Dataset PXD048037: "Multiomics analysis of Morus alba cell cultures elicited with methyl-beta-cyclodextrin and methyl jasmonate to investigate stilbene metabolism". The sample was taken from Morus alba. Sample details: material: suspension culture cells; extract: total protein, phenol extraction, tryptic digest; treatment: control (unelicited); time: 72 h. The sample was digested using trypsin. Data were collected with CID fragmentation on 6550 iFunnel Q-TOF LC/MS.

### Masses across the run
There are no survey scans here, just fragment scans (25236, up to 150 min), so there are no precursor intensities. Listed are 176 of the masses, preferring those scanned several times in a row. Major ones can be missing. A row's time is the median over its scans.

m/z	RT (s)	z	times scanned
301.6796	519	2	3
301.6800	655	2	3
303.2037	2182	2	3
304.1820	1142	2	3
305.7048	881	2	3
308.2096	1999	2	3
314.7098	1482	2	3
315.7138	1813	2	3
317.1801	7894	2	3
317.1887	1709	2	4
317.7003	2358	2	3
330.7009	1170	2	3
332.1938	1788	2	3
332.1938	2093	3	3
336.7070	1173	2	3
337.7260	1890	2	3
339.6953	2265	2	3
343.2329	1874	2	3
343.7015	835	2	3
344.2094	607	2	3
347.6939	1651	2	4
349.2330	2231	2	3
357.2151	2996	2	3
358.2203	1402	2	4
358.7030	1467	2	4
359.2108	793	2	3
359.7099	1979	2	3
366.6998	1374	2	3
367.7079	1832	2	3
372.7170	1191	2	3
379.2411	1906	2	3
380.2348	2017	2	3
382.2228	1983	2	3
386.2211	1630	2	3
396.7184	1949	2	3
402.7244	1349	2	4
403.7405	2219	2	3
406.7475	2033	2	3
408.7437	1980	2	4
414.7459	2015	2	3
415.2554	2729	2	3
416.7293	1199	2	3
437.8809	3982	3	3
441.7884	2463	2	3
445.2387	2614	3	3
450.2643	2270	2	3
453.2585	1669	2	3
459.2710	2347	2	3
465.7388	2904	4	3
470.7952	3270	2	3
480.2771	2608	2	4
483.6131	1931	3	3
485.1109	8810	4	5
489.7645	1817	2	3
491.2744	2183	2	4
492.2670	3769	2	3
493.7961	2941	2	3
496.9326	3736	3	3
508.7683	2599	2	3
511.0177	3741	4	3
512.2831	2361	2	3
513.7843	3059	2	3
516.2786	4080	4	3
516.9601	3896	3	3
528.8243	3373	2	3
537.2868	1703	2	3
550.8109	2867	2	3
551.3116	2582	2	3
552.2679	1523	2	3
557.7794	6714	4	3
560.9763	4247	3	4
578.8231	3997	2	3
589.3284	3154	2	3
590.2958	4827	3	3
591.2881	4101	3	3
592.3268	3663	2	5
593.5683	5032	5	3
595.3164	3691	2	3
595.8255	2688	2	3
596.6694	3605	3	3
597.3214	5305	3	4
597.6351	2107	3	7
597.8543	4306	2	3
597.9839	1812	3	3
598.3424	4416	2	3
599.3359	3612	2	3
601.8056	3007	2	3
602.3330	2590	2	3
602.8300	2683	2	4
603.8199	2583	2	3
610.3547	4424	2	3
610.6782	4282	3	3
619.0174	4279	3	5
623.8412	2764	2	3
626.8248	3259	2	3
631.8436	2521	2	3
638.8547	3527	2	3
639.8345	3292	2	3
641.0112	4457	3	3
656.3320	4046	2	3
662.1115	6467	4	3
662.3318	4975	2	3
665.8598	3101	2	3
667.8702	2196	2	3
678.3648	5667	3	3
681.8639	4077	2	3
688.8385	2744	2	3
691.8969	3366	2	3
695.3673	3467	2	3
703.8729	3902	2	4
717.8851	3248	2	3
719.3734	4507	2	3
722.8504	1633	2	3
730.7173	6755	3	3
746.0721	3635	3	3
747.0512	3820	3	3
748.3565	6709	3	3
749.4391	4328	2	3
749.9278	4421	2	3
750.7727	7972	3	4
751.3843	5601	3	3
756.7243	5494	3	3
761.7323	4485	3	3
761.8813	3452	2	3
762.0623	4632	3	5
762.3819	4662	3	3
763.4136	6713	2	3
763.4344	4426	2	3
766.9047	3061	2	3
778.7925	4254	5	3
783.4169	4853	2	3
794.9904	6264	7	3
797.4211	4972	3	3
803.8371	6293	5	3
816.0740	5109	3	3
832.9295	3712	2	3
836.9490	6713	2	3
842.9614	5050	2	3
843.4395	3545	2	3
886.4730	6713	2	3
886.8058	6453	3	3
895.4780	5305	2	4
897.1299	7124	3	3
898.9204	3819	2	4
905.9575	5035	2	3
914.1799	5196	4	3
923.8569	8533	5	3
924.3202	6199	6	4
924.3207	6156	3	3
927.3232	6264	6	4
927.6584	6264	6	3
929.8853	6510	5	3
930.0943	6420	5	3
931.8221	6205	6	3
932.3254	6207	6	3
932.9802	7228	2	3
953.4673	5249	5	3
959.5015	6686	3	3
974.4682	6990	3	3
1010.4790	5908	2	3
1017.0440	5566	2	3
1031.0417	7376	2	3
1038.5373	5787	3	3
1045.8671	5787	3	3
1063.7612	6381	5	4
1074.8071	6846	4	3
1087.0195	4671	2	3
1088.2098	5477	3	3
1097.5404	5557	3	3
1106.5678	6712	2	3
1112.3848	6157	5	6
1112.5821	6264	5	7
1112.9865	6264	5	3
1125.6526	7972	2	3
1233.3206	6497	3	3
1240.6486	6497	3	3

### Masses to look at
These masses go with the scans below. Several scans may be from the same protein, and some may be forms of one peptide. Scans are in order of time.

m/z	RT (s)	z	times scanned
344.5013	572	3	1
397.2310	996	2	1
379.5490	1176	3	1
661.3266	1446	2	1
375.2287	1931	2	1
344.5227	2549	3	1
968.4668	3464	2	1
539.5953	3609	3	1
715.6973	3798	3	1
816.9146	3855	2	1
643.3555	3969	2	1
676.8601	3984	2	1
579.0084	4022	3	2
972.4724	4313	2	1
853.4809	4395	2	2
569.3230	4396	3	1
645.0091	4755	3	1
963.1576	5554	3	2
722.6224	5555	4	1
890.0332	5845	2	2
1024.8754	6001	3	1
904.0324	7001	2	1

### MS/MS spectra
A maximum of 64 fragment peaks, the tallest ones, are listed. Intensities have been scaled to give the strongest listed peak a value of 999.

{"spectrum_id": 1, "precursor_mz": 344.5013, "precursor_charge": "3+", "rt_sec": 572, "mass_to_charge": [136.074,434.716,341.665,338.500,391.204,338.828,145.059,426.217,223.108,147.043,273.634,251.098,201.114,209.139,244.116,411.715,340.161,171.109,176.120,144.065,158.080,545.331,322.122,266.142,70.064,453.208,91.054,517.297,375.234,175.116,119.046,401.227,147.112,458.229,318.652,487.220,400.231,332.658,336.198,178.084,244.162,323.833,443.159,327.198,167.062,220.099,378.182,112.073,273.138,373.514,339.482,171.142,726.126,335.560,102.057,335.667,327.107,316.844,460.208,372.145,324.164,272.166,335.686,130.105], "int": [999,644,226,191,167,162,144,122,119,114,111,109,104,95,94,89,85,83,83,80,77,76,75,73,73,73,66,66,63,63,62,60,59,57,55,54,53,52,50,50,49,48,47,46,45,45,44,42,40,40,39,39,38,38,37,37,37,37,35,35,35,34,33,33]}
Fragment matches: y1 175.12, y3++ 201.11, y4 458.23, y5++ 273.14, y6++ 341.67, y7++ 391.20, y8++ 434.72, b2 251.10, b4 487.22, b4++ 244.12, y6-H2O++ 332.66, a2 223.11, parent-H2O+++ 338.50, parent-NH3+++ 338.83, int. SG 145.06, int. SVH 324.16, Imm-P 70.06, Imm-Y 136.07
First choice: YSVHSGPER
Estimated confidence: 0.99
Protein: Malate dehydrogenase (L484_018688, W9S9W9, Morus notabilis)

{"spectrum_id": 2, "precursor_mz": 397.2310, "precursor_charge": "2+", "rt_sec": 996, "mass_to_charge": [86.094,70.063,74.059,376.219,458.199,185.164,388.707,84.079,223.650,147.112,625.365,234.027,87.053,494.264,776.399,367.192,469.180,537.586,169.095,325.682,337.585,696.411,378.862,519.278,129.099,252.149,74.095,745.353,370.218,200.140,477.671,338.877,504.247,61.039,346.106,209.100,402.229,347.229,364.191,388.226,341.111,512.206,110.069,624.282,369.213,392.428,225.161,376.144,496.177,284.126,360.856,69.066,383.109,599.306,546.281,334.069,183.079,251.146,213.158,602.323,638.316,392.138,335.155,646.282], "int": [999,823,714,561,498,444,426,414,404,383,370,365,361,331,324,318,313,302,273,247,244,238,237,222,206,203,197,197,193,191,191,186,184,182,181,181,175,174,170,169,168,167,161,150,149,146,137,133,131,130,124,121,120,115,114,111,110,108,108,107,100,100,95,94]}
Fragment matches: y1 147.11, y5 625.37, y6 696.41, b2 169.10, b3 284.13, parent-H2O++ 388.23, Imm-P 70.06, Imm-L/I 86.09, Imm-H 110.07
First choice: PADLLHK
Estimated confidence: 0.25
Protein: 60S ribosomal protein L28-1 (L484_022537, W9QUV3, Morus notabilis), if the peptide is right

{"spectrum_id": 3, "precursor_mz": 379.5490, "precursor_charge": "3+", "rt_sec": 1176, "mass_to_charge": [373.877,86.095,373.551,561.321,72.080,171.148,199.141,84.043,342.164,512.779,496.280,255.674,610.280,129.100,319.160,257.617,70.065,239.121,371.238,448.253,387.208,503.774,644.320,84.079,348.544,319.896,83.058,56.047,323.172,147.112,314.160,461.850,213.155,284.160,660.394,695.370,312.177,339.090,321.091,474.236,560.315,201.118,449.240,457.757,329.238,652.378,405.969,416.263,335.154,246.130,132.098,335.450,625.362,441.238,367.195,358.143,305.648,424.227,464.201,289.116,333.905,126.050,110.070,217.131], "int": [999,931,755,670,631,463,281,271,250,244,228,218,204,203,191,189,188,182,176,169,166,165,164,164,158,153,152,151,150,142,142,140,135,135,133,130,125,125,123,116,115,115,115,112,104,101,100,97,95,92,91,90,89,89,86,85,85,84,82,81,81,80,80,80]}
Fragment matches: y1 147.11, y4++ 255.67, y5 625.36, b4 441.24, b6++ 314.16, y9-NH3++ 496.28, b4-NH3 424.23, b6-NH3 610.28, b6-NH3++ 305.65, parent-H2O+++ 373.55, parent-NH3+++ 373.88, Imm-P 70.07, Imm-Q-NH3 84.04, Imm-K-NH3 84.08, Imm-L/I 86.10, Imm-H 110.07
First choice: QSKPADLLHK
Estimated confidence: 0.55
Protein: 60S ribosomal protein L28-1 (L484_022537, W9QUV3, Morus notabilis), if the peptide is right

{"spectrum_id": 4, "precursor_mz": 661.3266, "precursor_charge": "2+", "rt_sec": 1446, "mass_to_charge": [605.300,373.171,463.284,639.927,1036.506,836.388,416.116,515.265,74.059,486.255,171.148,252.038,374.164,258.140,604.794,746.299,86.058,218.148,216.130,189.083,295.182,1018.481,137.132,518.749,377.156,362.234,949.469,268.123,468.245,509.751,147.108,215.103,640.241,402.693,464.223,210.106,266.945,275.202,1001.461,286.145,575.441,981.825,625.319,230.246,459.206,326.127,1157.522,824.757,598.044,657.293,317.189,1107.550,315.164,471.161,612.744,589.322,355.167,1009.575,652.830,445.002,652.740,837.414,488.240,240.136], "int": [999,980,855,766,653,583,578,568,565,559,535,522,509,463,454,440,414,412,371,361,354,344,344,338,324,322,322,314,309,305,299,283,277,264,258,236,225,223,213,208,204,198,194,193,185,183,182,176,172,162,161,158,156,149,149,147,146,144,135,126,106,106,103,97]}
Fragment matches: y2 275.20, y3 362.23, y4 463.28, y7 836.39, y8 949.47, y9 1036.51, y9++ 518.75, y10 1107.55, y11++ 604.79, b2 215.10, b3 286.15, b4 373.17, b5 486.26, y9-H2O 1018.48, y9-H2O++ 509.75, b3-H2O 268.12, b4-H2O 355.17, b5-H2O 468.25, b11-H2O 1157.52, a1 86.06, a3 258.14, Imm-T 74.06
First choice: [Acetyl]-ATASLDEETSKK
Estimated confidence: 0.99
Protein: La-like protein (L484_007270, W9RMR2, Morus notabilis)

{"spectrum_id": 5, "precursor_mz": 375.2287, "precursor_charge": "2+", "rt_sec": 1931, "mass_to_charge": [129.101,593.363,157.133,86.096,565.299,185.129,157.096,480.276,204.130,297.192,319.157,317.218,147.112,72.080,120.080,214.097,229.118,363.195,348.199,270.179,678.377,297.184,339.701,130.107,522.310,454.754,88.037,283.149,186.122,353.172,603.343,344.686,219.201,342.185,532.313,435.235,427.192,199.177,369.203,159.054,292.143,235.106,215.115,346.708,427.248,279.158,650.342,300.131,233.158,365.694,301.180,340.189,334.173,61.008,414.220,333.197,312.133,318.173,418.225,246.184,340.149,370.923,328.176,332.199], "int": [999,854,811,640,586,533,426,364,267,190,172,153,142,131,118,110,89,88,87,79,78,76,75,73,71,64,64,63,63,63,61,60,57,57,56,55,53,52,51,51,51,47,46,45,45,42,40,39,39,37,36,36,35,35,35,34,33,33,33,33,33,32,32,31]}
Fragment matches: y1 147.11, y2 246.18, y3 317.22, y4 480.28, y5 593.36, y5++ 297.18, b2 157.10, b3 270.18, b6 603.34, a2 129.10, int. YA 235.11, int. YAV 334.17, Imm-V 72.08, Imm-L/I 86.10
First choice: GVLYAVK
Estimated confidence: 0.90
Protein: phosphopyruvate hydratase (L484_004312, W9SEQ1, Morus notabilis)

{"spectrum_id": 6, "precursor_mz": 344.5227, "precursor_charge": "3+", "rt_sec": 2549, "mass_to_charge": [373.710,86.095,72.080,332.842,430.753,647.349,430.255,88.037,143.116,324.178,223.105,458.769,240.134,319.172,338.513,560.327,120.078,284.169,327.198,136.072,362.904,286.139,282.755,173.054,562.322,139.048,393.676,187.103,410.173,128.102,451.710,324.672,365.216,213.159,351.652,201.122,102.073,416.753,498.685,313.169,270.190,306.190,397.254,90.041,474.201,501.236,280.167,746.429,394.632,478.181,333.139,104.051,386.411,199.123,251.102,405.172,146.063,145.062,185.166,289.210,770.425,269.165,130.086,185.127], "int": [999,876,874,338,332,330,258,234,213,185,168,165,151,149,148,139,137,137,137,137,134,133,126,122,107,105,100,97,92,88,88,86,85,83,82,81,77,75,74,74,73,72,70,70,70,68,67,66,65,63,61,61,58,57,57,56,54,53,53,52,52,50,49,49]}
Fragment matches: y2 284.17, y3 397.25, y4 560.33, y5 647.35, y5++ 324.18, y6 746.43, y6++ 373.71, y7++ 430.26, y8++ 458.77, b2 173.05, b3 286.14, y1-NH3 130.09, a2 145.06, parent-H2O+++ 338.51, int. IV-CO 185.17, int. IV 213.16, int. SY-CO 223.11, int. SY 251.10, Imm-V 72.08, Imm-L/I 86.10
First choice: DGIVSYLHK
Estimated confidence: 0.99
Protein: Aspartyl aminopeptidase (L484_002684, W9S8L4, Morus notabilis)

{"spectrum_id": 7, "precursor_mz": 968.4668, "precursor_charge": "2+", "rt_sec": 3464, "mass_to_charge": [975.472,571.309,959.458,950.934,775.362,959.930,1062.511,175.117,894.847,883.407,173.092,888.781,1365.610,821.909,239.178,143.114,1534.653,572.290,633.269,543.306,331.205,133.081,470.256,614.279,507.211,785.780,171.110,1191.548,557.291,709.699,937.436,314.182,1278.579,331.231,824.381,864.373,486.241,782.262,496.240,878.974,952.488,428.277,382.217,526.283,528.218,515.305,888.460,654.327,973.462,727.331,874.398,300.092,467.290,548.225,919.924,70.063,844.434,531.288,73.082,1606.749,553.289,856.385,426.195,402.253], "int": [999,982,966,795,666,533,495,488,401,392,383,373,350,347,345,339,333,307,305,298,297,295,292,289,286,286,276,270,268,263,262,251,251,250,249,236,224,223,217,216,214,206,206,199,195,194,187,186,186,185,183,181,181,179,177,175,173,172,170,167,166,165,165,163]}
Fragment matches: y1 175.12, y3 331.21, y4 402.25, y5 531.29, y7 775.36, y8 888.46, y9 975.47, y10 1062.51, y11 1191.55, y12 1278.58, y13 1365.61, y17++ 883.41, b2 171.11, b5 470.26, b6 571.31, b9 874.40, b15 1534.65, y3-NH3 314.18, b6-H2O 553.29, parent-H2O++ 959.46, parent-NH3++ 959.93, int. AT 173.09
First choice: GLIDATSSESSLEDEAGVR
Estimated confidence: 0.99
Protein: Aspartyl aminopeptidase (L484_002684, W9S8L4, Morus notabilis)

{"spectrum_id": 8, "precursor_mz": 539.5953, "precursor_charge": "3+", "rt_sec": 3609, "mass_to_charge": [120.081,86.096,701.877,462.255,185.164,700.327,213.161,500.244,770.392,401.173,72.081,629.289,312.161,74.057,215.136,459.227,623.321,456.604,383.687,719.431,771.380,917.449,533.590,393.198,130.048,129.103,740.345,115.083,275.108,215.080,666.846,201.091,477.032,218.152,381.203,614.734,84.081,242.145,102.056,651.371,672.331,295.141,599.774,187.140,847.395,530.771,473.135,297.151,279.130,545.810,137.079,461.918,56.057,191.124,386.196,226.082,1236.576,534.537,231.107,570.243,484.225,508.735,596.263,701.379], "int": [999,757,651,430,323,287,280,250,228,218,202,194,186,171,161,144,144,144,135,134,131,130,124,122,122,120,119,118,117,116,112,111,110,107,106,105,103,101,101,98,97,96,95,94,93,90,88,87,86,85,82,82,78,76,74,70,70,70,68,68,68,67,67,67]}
Fragment matches: y2 218.15, y5 623.32, y5++ 312.16, y6 770.39, y7 917.45, y7++ 459.23, b3 401.17, b3++ 201.09, b4 500.24, b5 629.29, b6 700.33, b7 847.40, b10 1236.58, y1-H2O 129.10, a6 672.33, parent-H2O+++ 533.59, Imm-V 72.08, Imm-K-NH3 84.08, Imm-E 102.06, Imm-F 120.08
First choice: REDVEAFFNQYAK
Estimated confidence: 0.99
Protein: La-like protein (L484_007270, W9RMR2, Morus notabilis)

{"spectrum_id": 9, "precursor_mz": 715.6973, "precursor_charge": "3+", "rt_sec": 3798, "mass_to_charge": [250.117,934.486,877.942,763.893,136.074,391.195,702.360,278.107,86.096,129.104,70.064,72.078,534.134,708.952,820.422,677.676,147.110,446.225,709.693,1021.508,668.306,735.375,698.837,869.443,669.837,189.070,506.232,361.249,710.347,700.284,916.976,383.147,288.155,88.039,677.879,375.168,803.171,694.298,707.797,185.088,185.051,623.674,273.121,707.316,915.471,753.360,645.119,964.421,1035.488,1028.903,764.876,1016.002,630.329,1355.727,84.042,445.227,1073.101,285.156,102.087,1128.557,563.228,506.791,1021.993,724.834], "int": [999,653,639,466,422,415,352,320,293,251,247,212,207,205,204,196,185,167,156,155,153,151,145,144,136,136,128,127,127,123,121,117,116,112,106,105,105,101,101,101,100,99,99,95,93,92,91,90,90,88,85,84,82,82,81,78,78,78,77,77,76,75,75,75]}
Fragment matches: y1 147.11, y3 361.25, y6 702.36, y8 915.47, y13++ 735.38, y14++ 763.89, y15++ 820.42, y16++ 877.94, y17++ 934.49, y18++ 1016.00, y18+++ 677.68, b2 278.11, b3 391.20, b4 506.23, y16-NH3++ 869.44, a2 250.12, parent-H2O+++ 709.69, Imm-P 70.06, Imm-V 72.08, Imm-L/I 86.10, Imm-D 88.04, Imm-Y 136.07
First choice: NYLDLGDVKPDNVPEDTLK
Estimated confidence: 0.99
Protein: La-like protein (L484_007270, W9RMR2, Morus notabilis)

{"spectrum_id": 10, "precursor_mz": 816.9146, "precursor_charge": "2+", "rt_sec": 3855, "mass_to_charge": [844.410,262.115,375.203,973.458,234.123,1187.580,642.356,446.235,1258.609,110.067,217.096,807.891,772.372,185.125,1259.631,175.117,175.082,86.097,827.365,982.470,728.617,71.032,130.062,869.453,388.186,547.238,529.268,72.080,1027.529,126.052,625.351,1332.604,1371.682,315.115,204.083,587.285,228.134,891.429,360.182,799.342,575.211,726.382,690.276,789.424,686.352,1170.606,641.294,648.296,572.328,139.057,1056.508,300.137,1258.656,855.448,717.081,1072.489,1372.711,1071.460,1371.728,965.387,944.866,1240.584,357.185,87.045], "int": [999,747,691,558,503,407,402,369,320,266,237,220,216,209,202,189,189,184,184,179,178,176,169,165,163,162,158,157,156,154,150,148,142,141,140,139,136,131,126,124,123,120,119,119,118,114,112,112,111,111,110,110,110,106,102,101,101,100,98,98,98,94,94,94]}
Fragment matches: y1 175.12, y5 547.24, y6 648.30, y8 844.41, y9 973.46, y11 1187.58, y13 1371.73, y13++ 686.35, b2 262.12, b3 375.20, b4 446.24, b7 789.42, b12 1258.61, y12-H2O 1240.58, b3-H2O 357.19, b5-H2O 529.27, b6-H2O 642.36, b7-NH3 772.37, b8-NH3 869.45, a2 234.12, parent-H2O++ 807.89, int. IA 185.13, Imm-V 72.08, Imm-L/I 86.10
First choice: NFIATLEPVTGDAER
Estimated confidence: 0.99
Protein: La-like protein (L484_007270, W9RMR2, Morus notabilis)

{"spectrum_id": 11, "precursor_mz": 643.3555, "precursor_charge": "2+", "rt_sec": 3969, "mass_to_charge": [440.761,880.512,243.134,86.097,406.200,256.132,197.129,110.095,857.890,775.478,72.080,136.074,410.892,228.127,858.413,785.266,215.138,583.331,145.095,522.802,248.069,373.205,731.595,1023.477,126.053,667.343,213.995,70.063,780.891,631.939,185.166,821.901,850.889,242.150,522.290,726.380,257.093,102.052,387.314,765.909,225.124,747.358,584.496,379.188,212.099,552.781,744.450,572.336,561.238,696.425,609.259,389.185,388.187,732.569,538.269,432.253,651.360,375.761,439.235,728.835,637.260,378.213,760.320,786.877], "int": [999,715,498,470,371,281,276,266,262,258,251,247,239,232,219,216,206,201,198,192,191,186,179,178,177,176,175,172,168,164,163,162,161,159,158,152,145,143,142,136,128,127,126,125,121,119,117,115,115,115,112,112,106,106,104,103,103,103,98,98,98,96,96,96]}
Fragment matches: y3 373.21, y6 696.43, y8 880.51, y8++ 440.76, y9++ 522.29, b2 243.13, b3 406.20, y8-NH3++ 432.25, b2-H2O 225.12, b3-H2O 388.19, a2 215.14, Imm-P 70.06, Imm-L/I 86.10, Imm-Y 136.07
First choice: ELYPSLPLPEK
Estimated confidence: 0.90
Protein: NAD-dependent epimerase/dehydratase domain-containing protein (L484_015312, W9RTJ3, Morus notabilis)

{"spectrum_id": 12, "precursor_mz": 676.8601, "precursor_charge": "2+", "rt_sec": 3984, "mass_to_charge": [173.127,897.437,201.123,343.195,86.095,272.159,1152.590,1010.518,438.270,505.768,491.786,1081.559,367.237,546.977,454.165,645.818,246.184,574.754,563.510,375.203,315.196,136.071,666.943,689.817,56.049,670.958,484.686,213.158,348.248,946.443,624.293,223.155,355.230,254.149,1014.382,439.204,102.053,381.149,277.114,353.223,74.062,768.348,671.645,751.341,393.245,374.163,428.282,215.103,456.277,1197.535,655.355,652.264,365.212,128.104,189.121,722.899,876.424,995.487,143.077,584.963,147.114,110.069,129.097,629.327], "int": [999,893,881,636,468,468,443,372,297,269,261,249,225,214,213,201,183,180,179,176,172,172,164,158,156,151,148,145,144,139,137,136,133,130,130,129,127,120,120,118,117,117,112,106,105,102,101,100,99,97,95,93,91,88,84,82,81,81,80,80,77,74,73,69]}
Fragment matches: y1 147.11, y2 246.18, y7 897.44, y8 1010.52, y8++ 505.77, y9 1081.56, y10 1152.59, b2 201.12, b3 272.16, b4 343.20, b5 456.28, b3-H2O 254.15, b5-H2O 438.27, a2 173.13, int. DV 215.10, int. PFEYD 652.26, Imm-L/I 86.10
First choice: TVAALPFEYDVK
Estimated confidence: 0.99
Protein: La-like protein (L484_007270, W9RMR2, Morus notabilis)

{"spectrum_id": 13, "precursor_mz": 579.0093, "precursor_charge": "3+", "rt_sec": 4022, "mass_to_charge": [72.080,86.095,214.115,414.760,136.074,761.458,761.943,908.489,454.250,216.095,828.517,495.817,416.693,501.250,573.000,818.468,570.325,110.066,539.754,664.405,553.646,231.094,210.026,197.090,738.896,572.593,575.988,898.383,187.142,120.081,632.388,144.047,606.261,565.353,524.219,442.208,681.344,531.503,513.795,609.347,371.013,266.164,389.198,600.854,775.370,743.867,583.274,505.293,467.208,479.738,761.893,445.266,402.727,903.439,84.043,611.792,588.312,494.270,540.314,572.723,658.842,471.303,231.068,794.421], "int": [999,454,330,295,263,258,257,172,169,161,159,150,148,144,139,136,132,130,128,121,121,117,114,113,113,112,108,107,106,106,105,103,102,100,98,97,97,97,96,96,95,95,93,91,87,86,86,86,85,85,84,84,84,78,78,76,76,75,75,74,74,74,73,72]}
Fragment matches: y6 632.39, y8 828.52, y8++ 414.76, y9++ 471.30, y14++ 761.46, y15++ 818.47, b2 214.12, b6 681.34, b7 794.42, b8++ 454.25, b2-NH3 197.09, b7-NH3++ 389.20, b9-NH3++ 494.27, parent-H2O+++ 573.00, int. NT 216.10, Imm-V 72.08, Imm-Q-NH3 84.04, Imm-L/I 86.10
First choice: VNTQTHLLPVLATSIK
Estimated confidence: 0.90
Protein: Aspartyl aminopeptidase (L484_002684, W9S8L4, Morus notabilis)

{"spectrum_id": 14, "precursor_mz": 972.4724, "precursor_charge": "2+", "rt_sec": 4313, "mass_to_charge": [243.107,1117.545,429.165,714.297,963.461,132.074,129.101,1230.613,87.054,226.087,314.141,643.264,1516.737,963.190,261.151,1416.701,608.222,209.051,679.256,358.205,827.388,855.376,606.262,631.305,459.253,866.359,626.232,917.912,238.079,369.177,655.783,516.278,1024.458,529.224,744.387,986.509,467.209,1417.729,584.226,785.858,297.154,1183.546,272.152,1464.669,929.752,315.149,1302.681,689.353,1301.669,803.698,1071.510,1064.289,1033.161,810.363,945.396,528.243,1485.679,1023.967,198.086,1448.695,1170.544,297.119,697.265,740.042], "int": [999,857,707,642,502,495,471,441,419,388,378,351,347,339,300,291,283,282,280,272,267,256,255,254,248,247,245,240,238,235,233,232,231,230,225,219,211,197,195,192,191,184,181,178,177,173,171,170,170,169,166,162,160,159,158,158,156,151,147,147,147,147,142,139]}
Fragment matches: y2 261.15, y3 358.21, y4 459.25, y5 516.28, y6 631.31, y7 744.39, y9 986.51, y10 1117.55, y11 1230.61, y12 1301.67, y13 1416.70, b2 243.11, b3 314.14, b4 429.17, b5 528.24, b6 643.26, b7 714.30, b8 827.39, b10 1071.51, b14 1485.68, y1-H2O 129.10, b2-NH3 226.09, b3-NH3 297.12, b6-NH3 626.23, b7-NH3 697.27, b8-NH3 810.36, b11-NH3 1183.55, a1 87.05, parent-H2O++ 963.46, y12 isotope 1302.68
First choice: NQADVDAIMLEIDGTPNK
Estimated confidence: 0.99
Protein: phosphopyruvate hydratase (L484_004312, W9SEQ1, Morus notabilis)

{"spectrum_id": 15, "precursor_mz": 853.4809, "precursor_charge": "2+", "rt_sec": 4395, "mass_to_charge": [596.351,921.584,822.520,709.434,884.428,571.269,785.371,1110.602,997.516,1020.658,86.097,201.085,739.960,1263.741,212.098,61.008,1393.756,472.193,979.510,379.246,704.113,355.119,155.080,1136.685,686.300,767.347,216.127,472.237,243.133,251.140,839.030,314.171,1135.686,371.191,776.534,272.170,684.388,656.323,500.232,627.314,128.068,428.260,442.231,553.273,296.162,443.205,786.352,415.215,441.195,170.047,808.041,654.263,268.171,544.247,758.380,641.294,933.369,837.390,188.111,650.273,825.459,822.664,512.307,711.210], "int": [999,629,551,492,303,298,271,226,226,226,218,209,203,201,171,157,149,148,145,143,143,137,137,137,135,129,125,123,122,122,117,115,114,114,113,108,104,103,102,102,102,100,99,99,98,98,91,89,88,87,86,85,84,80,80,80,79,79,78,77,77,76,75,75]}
Fragment matches: y2 272.17, y4 428.26, y6 596.35, y7 709.43, y8 822.52, y9 921.58, y10 1020.66, y11 1135.69, y13 1263.74, b2 201.09, b3 314.17, b4 443.21, b5 500.23, b6 571.27, b7 686.30, b8 785.37, b9 884.43, b10 997.52, b11 1110.60, b3-H2O 296.16, b8-H2O 767.35, b10-H2O 979.51, a4 415.22, a5 472.24, int. LE 243.13, int. ALEG 371.19, Imm-L/I 86.10, y11 isotope 1136.69
First choice: EALEGADVVIIPAGVPR
Estimated confidence: 0.99
Protein: Malate dehydrogenase (L484_018688, W9S9W9, Morus notabilis)

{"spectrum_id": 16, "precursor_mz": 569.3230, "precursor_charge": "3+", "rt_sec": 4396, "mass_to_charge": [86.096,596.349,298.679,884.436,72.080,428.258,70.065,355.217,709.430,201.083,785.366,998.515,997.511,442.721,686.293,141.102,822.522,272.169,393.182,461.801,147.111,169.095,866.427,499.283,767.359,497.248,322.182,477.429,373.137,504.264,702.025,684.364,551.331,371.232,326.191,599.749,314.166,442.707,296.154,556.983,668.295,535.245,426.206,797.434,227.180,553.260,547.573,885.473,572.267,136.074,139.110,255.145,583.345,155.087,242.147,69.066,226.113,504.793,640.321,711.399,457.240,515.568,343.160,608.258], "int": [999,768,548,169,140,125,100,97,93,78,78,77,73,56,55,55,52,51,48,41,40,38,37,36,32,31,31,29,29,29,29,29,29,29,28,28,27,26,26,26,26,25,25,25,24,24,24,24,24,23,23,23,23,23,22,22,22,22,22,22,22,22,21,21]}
The same neutral mass as scan 15, in a different charge state and at about the same time. Recurring here: scan 15's b8, b9, b10, y2, y4, y6, y7 and y8.
Fragment matches: y2 272.17, y3 371.23, y4 428.26, y6 596.35, y6++ 298.68, y7 709.43, y7++ 355.22, y8 822.52, b2 201.08, b3 314.17, b7 686.29, b8 785.37, b9 884.44, b10 997.51, y2-NH3 255.15, b3-H2O 296.15, b6-H2O 553.26, b7-H2O 668.30, b8-H2O 767.36, b9-H2O 866.43, int. PA-CO 141.10, int. PA 169.10, int. GADV 343.16, Imm-P 70.07, Imm-V 72.08, Imm-L/I 86.10, b10 isotope 998.52
First choice: EALEGADVVIIPAGVPR
Estimated confidence: 0.99
Protein: Malate dehydrogenase (L484_018688, W9S9W9, Morus notabilis)

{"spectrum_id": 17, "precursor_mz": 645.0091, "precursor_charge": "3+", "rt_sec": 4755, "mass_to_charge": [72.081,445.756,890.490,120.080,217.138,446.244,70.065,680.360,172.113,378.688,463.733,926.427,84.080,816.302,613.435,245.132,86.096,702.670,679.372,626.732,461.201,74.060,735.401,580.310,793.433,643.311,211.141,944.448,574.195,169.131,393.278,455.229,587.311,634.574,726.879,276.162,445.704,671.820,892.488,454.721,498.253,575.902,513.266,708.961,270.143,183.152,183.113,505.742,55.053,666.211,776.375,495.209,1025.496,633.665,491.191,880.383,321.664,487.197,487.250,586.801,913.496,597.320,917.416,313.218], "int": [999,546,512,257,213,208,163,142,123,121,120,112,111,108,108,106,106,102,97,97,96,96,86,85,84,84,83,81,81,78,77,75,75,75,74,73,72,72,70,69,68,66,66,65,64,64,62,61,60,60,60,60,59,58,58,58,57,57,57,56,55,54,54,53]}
Fragment matches: y1++ 74.06, y6 680.36, y7 793.43, y8 890.49, y8++ 445.76, b2 245.13, b9 944.45, y11-H2O++ 580.31, y14-H2O++ 735.40, y17-H2O++ 892.49, b9-H2O 926.43, b10-H2O 1025.50, a2 217.14, int. PIASE 498.25, int. PIASEV 597.32, Imm-P 70.07, Imm-V 72.08, Imm-K-NH3 84.08, Imm-L/I 86.10, Imm-F 120.08
First choice: MISNPVNSTVPIASEVFK
Estimated confidence: 0.80
Protein: Malate dehydrogenase (L484_018688, W9S9W9, Morus notabilis), if the peptide is right

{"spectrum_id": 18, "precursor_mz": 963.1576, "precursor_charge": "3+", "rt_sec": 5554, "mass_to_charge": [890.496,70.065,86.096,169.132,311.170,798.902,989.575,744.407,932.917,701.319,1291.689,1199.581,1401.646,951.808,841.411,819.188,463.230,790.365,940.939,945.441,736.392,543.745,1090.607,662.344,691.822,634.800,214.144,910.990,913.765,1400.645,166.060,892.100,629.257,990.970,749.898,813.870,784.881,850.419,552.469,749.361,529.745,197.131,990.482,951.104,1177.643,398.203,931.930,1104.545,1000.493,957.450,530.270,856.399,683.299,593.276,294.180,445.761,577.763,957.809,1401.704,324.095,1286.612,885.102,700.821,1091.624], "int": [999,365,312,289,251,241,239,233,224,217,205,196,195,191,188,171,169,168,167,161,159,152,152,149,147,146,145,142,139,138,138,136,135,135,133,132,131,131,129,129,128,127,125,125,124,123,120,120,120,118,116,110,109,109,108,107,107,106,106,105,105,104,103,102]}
Fragment matches: y2 294.18, y3++ 197.13, y8 890.50, y8++ 445.76, y9 989.58, y10 1090.61, y11 1177.64, y12 1291.69, y14++ 744.41, b2 324.10, b5 629.26, b7 841.41, b9++ 543.75, b10 1199.58, b11 1286.61, b12 1400.65, b12++ 700.82, b13++ 749.36, b14++ 798.90, b20++ 1104.55, y6-H2O 662.34, b11-H2O++ 634.80, b12-H2O++ 691.82, b14-NH3++ 790.37, b17-H2O++ 940.94, b18-H2O++ 990.48, b18-NH3++ 990.97, int. NPV 311.17, int. SNPV 398.20, Imm-P 70.07, Imm-L/I 86.10, b12 isotope 1401.65
First choice: YC[Carbamidomethyl]PHALVNMISNPVNSTVPIASEVFK
Estimated confidence: 0.99
Protein: Malate dehydrogenase (L484_018688, W9S9W9, Morus notabilis)

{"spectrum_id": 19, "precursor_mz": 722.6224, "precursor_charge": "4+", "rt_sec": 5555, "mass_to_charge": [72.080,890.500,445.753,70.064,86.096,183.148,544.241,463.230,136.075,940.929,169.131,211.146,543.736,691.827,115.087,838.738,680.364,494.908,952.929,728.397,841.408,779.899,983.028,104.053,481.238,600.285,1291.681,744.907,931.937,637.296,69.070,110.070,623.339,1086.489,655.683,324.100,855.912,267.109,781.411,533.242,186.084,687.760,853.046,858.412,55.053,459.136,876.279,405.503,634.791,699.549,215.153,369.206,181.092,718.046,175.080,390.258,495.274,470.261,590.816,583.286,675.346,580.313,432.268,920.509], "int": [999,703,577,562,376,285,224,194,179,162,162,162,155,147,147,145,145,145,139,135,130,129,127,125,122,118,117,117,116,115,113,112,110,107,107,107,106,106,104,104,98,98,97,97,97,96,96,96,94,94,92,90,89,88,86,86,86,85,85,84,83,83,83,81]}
The same neutral mass as scan 18, at another charge and at about the same time. Recurring here: scan 18's b2, b7, b9++, y8, y8++ and y12.
Fragment matches: y6 680.36, y8 890.50, y8++ 445.75, y12 1291.68, b2 324.10, b7 841.41, b9 1086.49, b9++ 543.74, b10++ 600.29, b15++ 855.91, y11-H2O++ 580.31, b11-H2O++ 634.79, b12-H2O++ 691.83, b17-H2O++ 940.93, int. PI-CO 183.15, int. PI 211.15, Imm-P 70.06, Imm-V 72.08, Imm-L/I 86.10, Imm-M 104.05, Imm-H 110.07, Imm-Y 136.08
First choice: YC[Carbamidomethyl]PHALVNMISNPVNSTVPIASEVFK
Estimated confidence: 0.90
Protein: Malate dehydrogenase (L484_018688, W9S9W9, Morus notabilis)

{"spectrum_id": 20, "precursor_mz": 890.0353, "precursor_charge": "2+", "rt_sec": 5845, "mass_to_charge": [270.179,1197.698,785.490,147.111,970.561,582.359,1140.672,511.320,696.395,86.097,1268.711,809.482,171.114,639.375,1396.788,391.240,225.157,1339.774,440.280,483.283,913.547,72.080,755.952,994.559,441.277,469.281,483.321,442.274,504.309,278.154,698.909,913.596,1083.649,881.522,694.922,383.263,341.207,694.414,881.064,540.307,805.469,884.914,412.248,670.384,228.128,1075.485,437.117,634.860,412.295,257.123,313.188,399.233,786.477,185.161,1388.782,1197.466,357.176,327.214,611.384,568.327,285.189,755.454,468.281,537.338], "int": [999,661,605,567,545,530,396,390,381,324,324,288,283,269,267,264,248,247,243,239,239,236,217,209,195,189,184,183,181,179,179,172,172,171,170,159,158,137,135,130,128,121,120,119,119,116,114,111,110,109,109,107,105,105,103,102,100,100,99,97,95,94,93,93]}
Fragment matches: y1 147.11, y2 278.15, y3 391.24, y4 504.31, y7 785.49, y8 913.55, y9 970.56, y10 1083.65, y11 1140.67, y12 1197.70, y13 1268.71, y13++ 634.86, y14 1339.77, y14++ 670.38, y15 1396.79, y15++ 698.91, y16++ 755.45, b2 171.11, b3 270.18, b4 383.26, b5 440.28, b6 511.32, b7 582.36, b8 639.38, b9 696.40, b10 809.48, b12 994.56, a8 611.38, parent-NH3++ 881.52, int. GAAG 257.12, Imm-V 72.08, Imm-L/I 86.10
First choice: VAVLGAAGGIGQPLALLMK
Estimated confidence: 0.99
Protein: Malate dehydrogenase (L484_018688, W9S9W9, Morus notabilis)

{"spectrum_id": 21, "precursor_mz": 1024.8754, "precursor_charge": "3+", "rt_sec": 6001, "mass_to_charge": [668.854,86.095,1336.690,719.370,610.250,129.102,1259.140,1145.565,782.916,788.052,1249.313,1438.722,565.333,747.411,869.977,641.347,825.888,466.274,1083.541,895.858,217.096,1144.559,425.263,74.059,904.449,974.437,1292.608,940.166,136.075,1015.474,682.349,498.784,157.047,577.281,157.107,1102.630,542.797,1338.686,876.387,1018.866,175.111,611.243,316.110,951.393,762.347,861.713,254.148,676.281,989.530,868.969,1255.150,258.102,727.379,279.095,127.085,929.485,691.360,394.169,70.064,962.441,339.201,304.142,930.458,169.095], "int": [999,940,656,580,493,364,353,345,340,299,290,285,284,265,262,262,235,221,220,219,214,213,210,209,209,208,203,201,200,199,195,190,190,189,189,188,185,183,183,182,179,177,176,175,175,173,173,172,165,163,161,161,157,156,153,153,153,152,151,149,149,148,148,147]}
Fragment matches: no assignments
First choice: not identified

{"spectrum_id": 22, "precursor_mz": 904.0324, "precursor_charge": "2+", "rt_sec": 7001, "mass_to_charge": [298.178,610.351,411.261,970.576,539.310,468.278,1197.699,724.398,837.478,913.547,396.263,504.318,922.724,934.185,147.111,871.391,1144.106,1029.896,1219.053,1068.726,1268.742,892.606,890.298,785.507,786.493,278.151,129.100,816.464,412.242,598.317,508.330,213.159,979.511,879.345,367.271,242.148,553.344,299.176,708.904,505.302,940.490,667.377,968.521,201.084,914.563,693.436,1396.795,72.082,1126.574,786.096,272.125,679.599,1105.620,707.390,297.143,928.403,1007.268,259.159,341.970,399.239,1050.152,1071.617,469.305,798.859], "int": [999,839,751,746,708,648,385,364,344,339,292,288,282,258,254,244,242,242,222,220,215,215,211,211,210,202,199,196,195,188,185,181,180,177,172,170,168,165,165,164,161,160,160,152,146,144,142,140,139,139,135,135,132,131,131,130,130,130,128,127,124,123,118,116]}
Against scan 20, the neutral mass is about 27.99 Da heavier. The peaks in common include that scan's y1, y2, y4, y7, y8, y9, y12 and y15. Moved by the same mass: scan 20's b3 to 298.18, b4 to 411.26, b5 to 468.28, b6 to 539.31, b7 to 610.35.
Fragment matches: y1 147.11, y2 278.15, y4 504.32, y7 785.51, y8 913.55, y9 970.58, y12 1197.70, y13 1268.74, y15 1396.80, b3 298.18, b4 411.26, b5 468.28, b6 539.31, b7 610.35, b8 667.38, b9 724.40, b10 837.48, int. VL 213.16, int. LGA 242.15, Imm-V 72.08
First choice: [Formyl]-VAVLGAAGGIGQPLALLMK
Estimated confidence: 0.90
Protein: Malate dehydrogenase (L484_018688, W9S9W9, Morus notabilis)

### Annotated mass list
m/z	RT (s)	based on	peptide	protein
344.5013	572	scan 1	YSVHSGPER	Malate dehydrogenase (W9S9W9)
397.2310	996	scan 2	PADLLHK (only a guess)	60S ribosomal protein L28-1 (W9QUV3), if the peptide is right
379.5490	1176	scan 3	QSKPADLLHK (uncertain)	60S ribosomal protein L28-1 (W9QUV3), if the peptide is right
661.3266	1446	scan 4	[Acetyl]-ATASLDEETSKK	La-like protein (W9RMR2)
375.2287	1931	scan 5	GVLYAVK	phosphopyruvate hydratase (W9SEQ1)
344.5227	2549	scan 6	DGIVSYLHK	Aspartyl aminopeptidase (W9S8L4)
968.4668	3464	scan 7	GLIDATSSESSLEDEAGVR	Aspartyl aminopeptidase (W9S8L4)
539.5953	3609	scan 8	REDVEAFFNQYAK	La-like protein (W9RMR2)
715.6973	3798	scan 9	NYLDLGDVKPDNVPEDTLK	La-like protein (W9RMR2)
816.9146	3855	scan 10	NFIATLEPVTGDAER	La-like protein (W9RMR2)
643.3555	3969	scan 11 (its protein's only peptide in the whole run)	ELYPSLPLPEK	NAD-dependent epimerase/dehydratase domain-containing protein (W9RTJ3) (rests on one peptide)
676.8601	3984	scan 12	TVAALPFEYDVK	La-like protein (W9RMR2)
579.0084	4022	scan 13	VNTQTHLLPVLATSIK	Aspartyl aminopeptidase (W9S8L4)
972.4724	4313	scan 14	NQADVDAIMLEIDGTPNK	phosphopyruvate hydratase (W9SEQ1)
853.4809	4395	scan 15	EALEGADVVIIPAGVPR	Malate dehydrogenase (W9S9W9)
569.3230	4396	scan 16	EALEGADVVIIPAGVPR	Malate dehydrogenase (W9S9W9)
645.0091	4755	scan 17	MISNPVNSTVPIASEVFK (uncertain)	Malate dehydrogenase (W9S9W9), if the peptide is right
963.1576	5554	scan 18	YC[Carbamidomethyl]PHALVNMISNPVNSTVPIASEVFK	Malate dehydrogenase (W9S9W9)
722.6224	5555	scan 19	YC[Carbamidomethyl]PHALVNMISNPVNSTVPIASEVFK	Malate dehydrogenase (W9S9W9)
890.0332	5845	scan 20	VAVLGAAGGIGQPLALLMK	Malate dehydrogenase (W9S9W9)
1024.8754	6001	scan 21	unknown	-
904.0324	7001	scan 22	[Formyl]-VAVLGAAGGIGQPLALLMK	Malate dehydrogenase (W9S9W9)

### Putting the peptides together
- Scans 1, 15, 16, 18, 19, 20 and 22: 4 peptides of Malate dehydrogenase (L484_018688, W9S9W9, Morus notabilis). These scans cover residues 29-37, 39-57, 100-116 and 143-168 of its 349 residues. Scan 17 may belong here too.
- Scans 4, 8, 9, 10 and 12: 5 peptides of La-like protein (L484_007270, W9RMR2, Morus notabilis). These scans cover residues 2-13, 58-76, 117-141 and 397-411 of its 480 residues.
- Scans 5 and 14: 2 peptides of phosphopyruvate hydratase (L484_004312, W9SEQ1, Morus notabilis). These scans cover residues 124-130 and 147-164 of its 538 residues.
- Scans 6, 7 and 13: 3 peptides of Aspartyl aminopeptidase (L484_002684, W9S8L4, Morus notabilis). These scans cover residues 161-169, 197-212 and 306-324 of its 507 residues.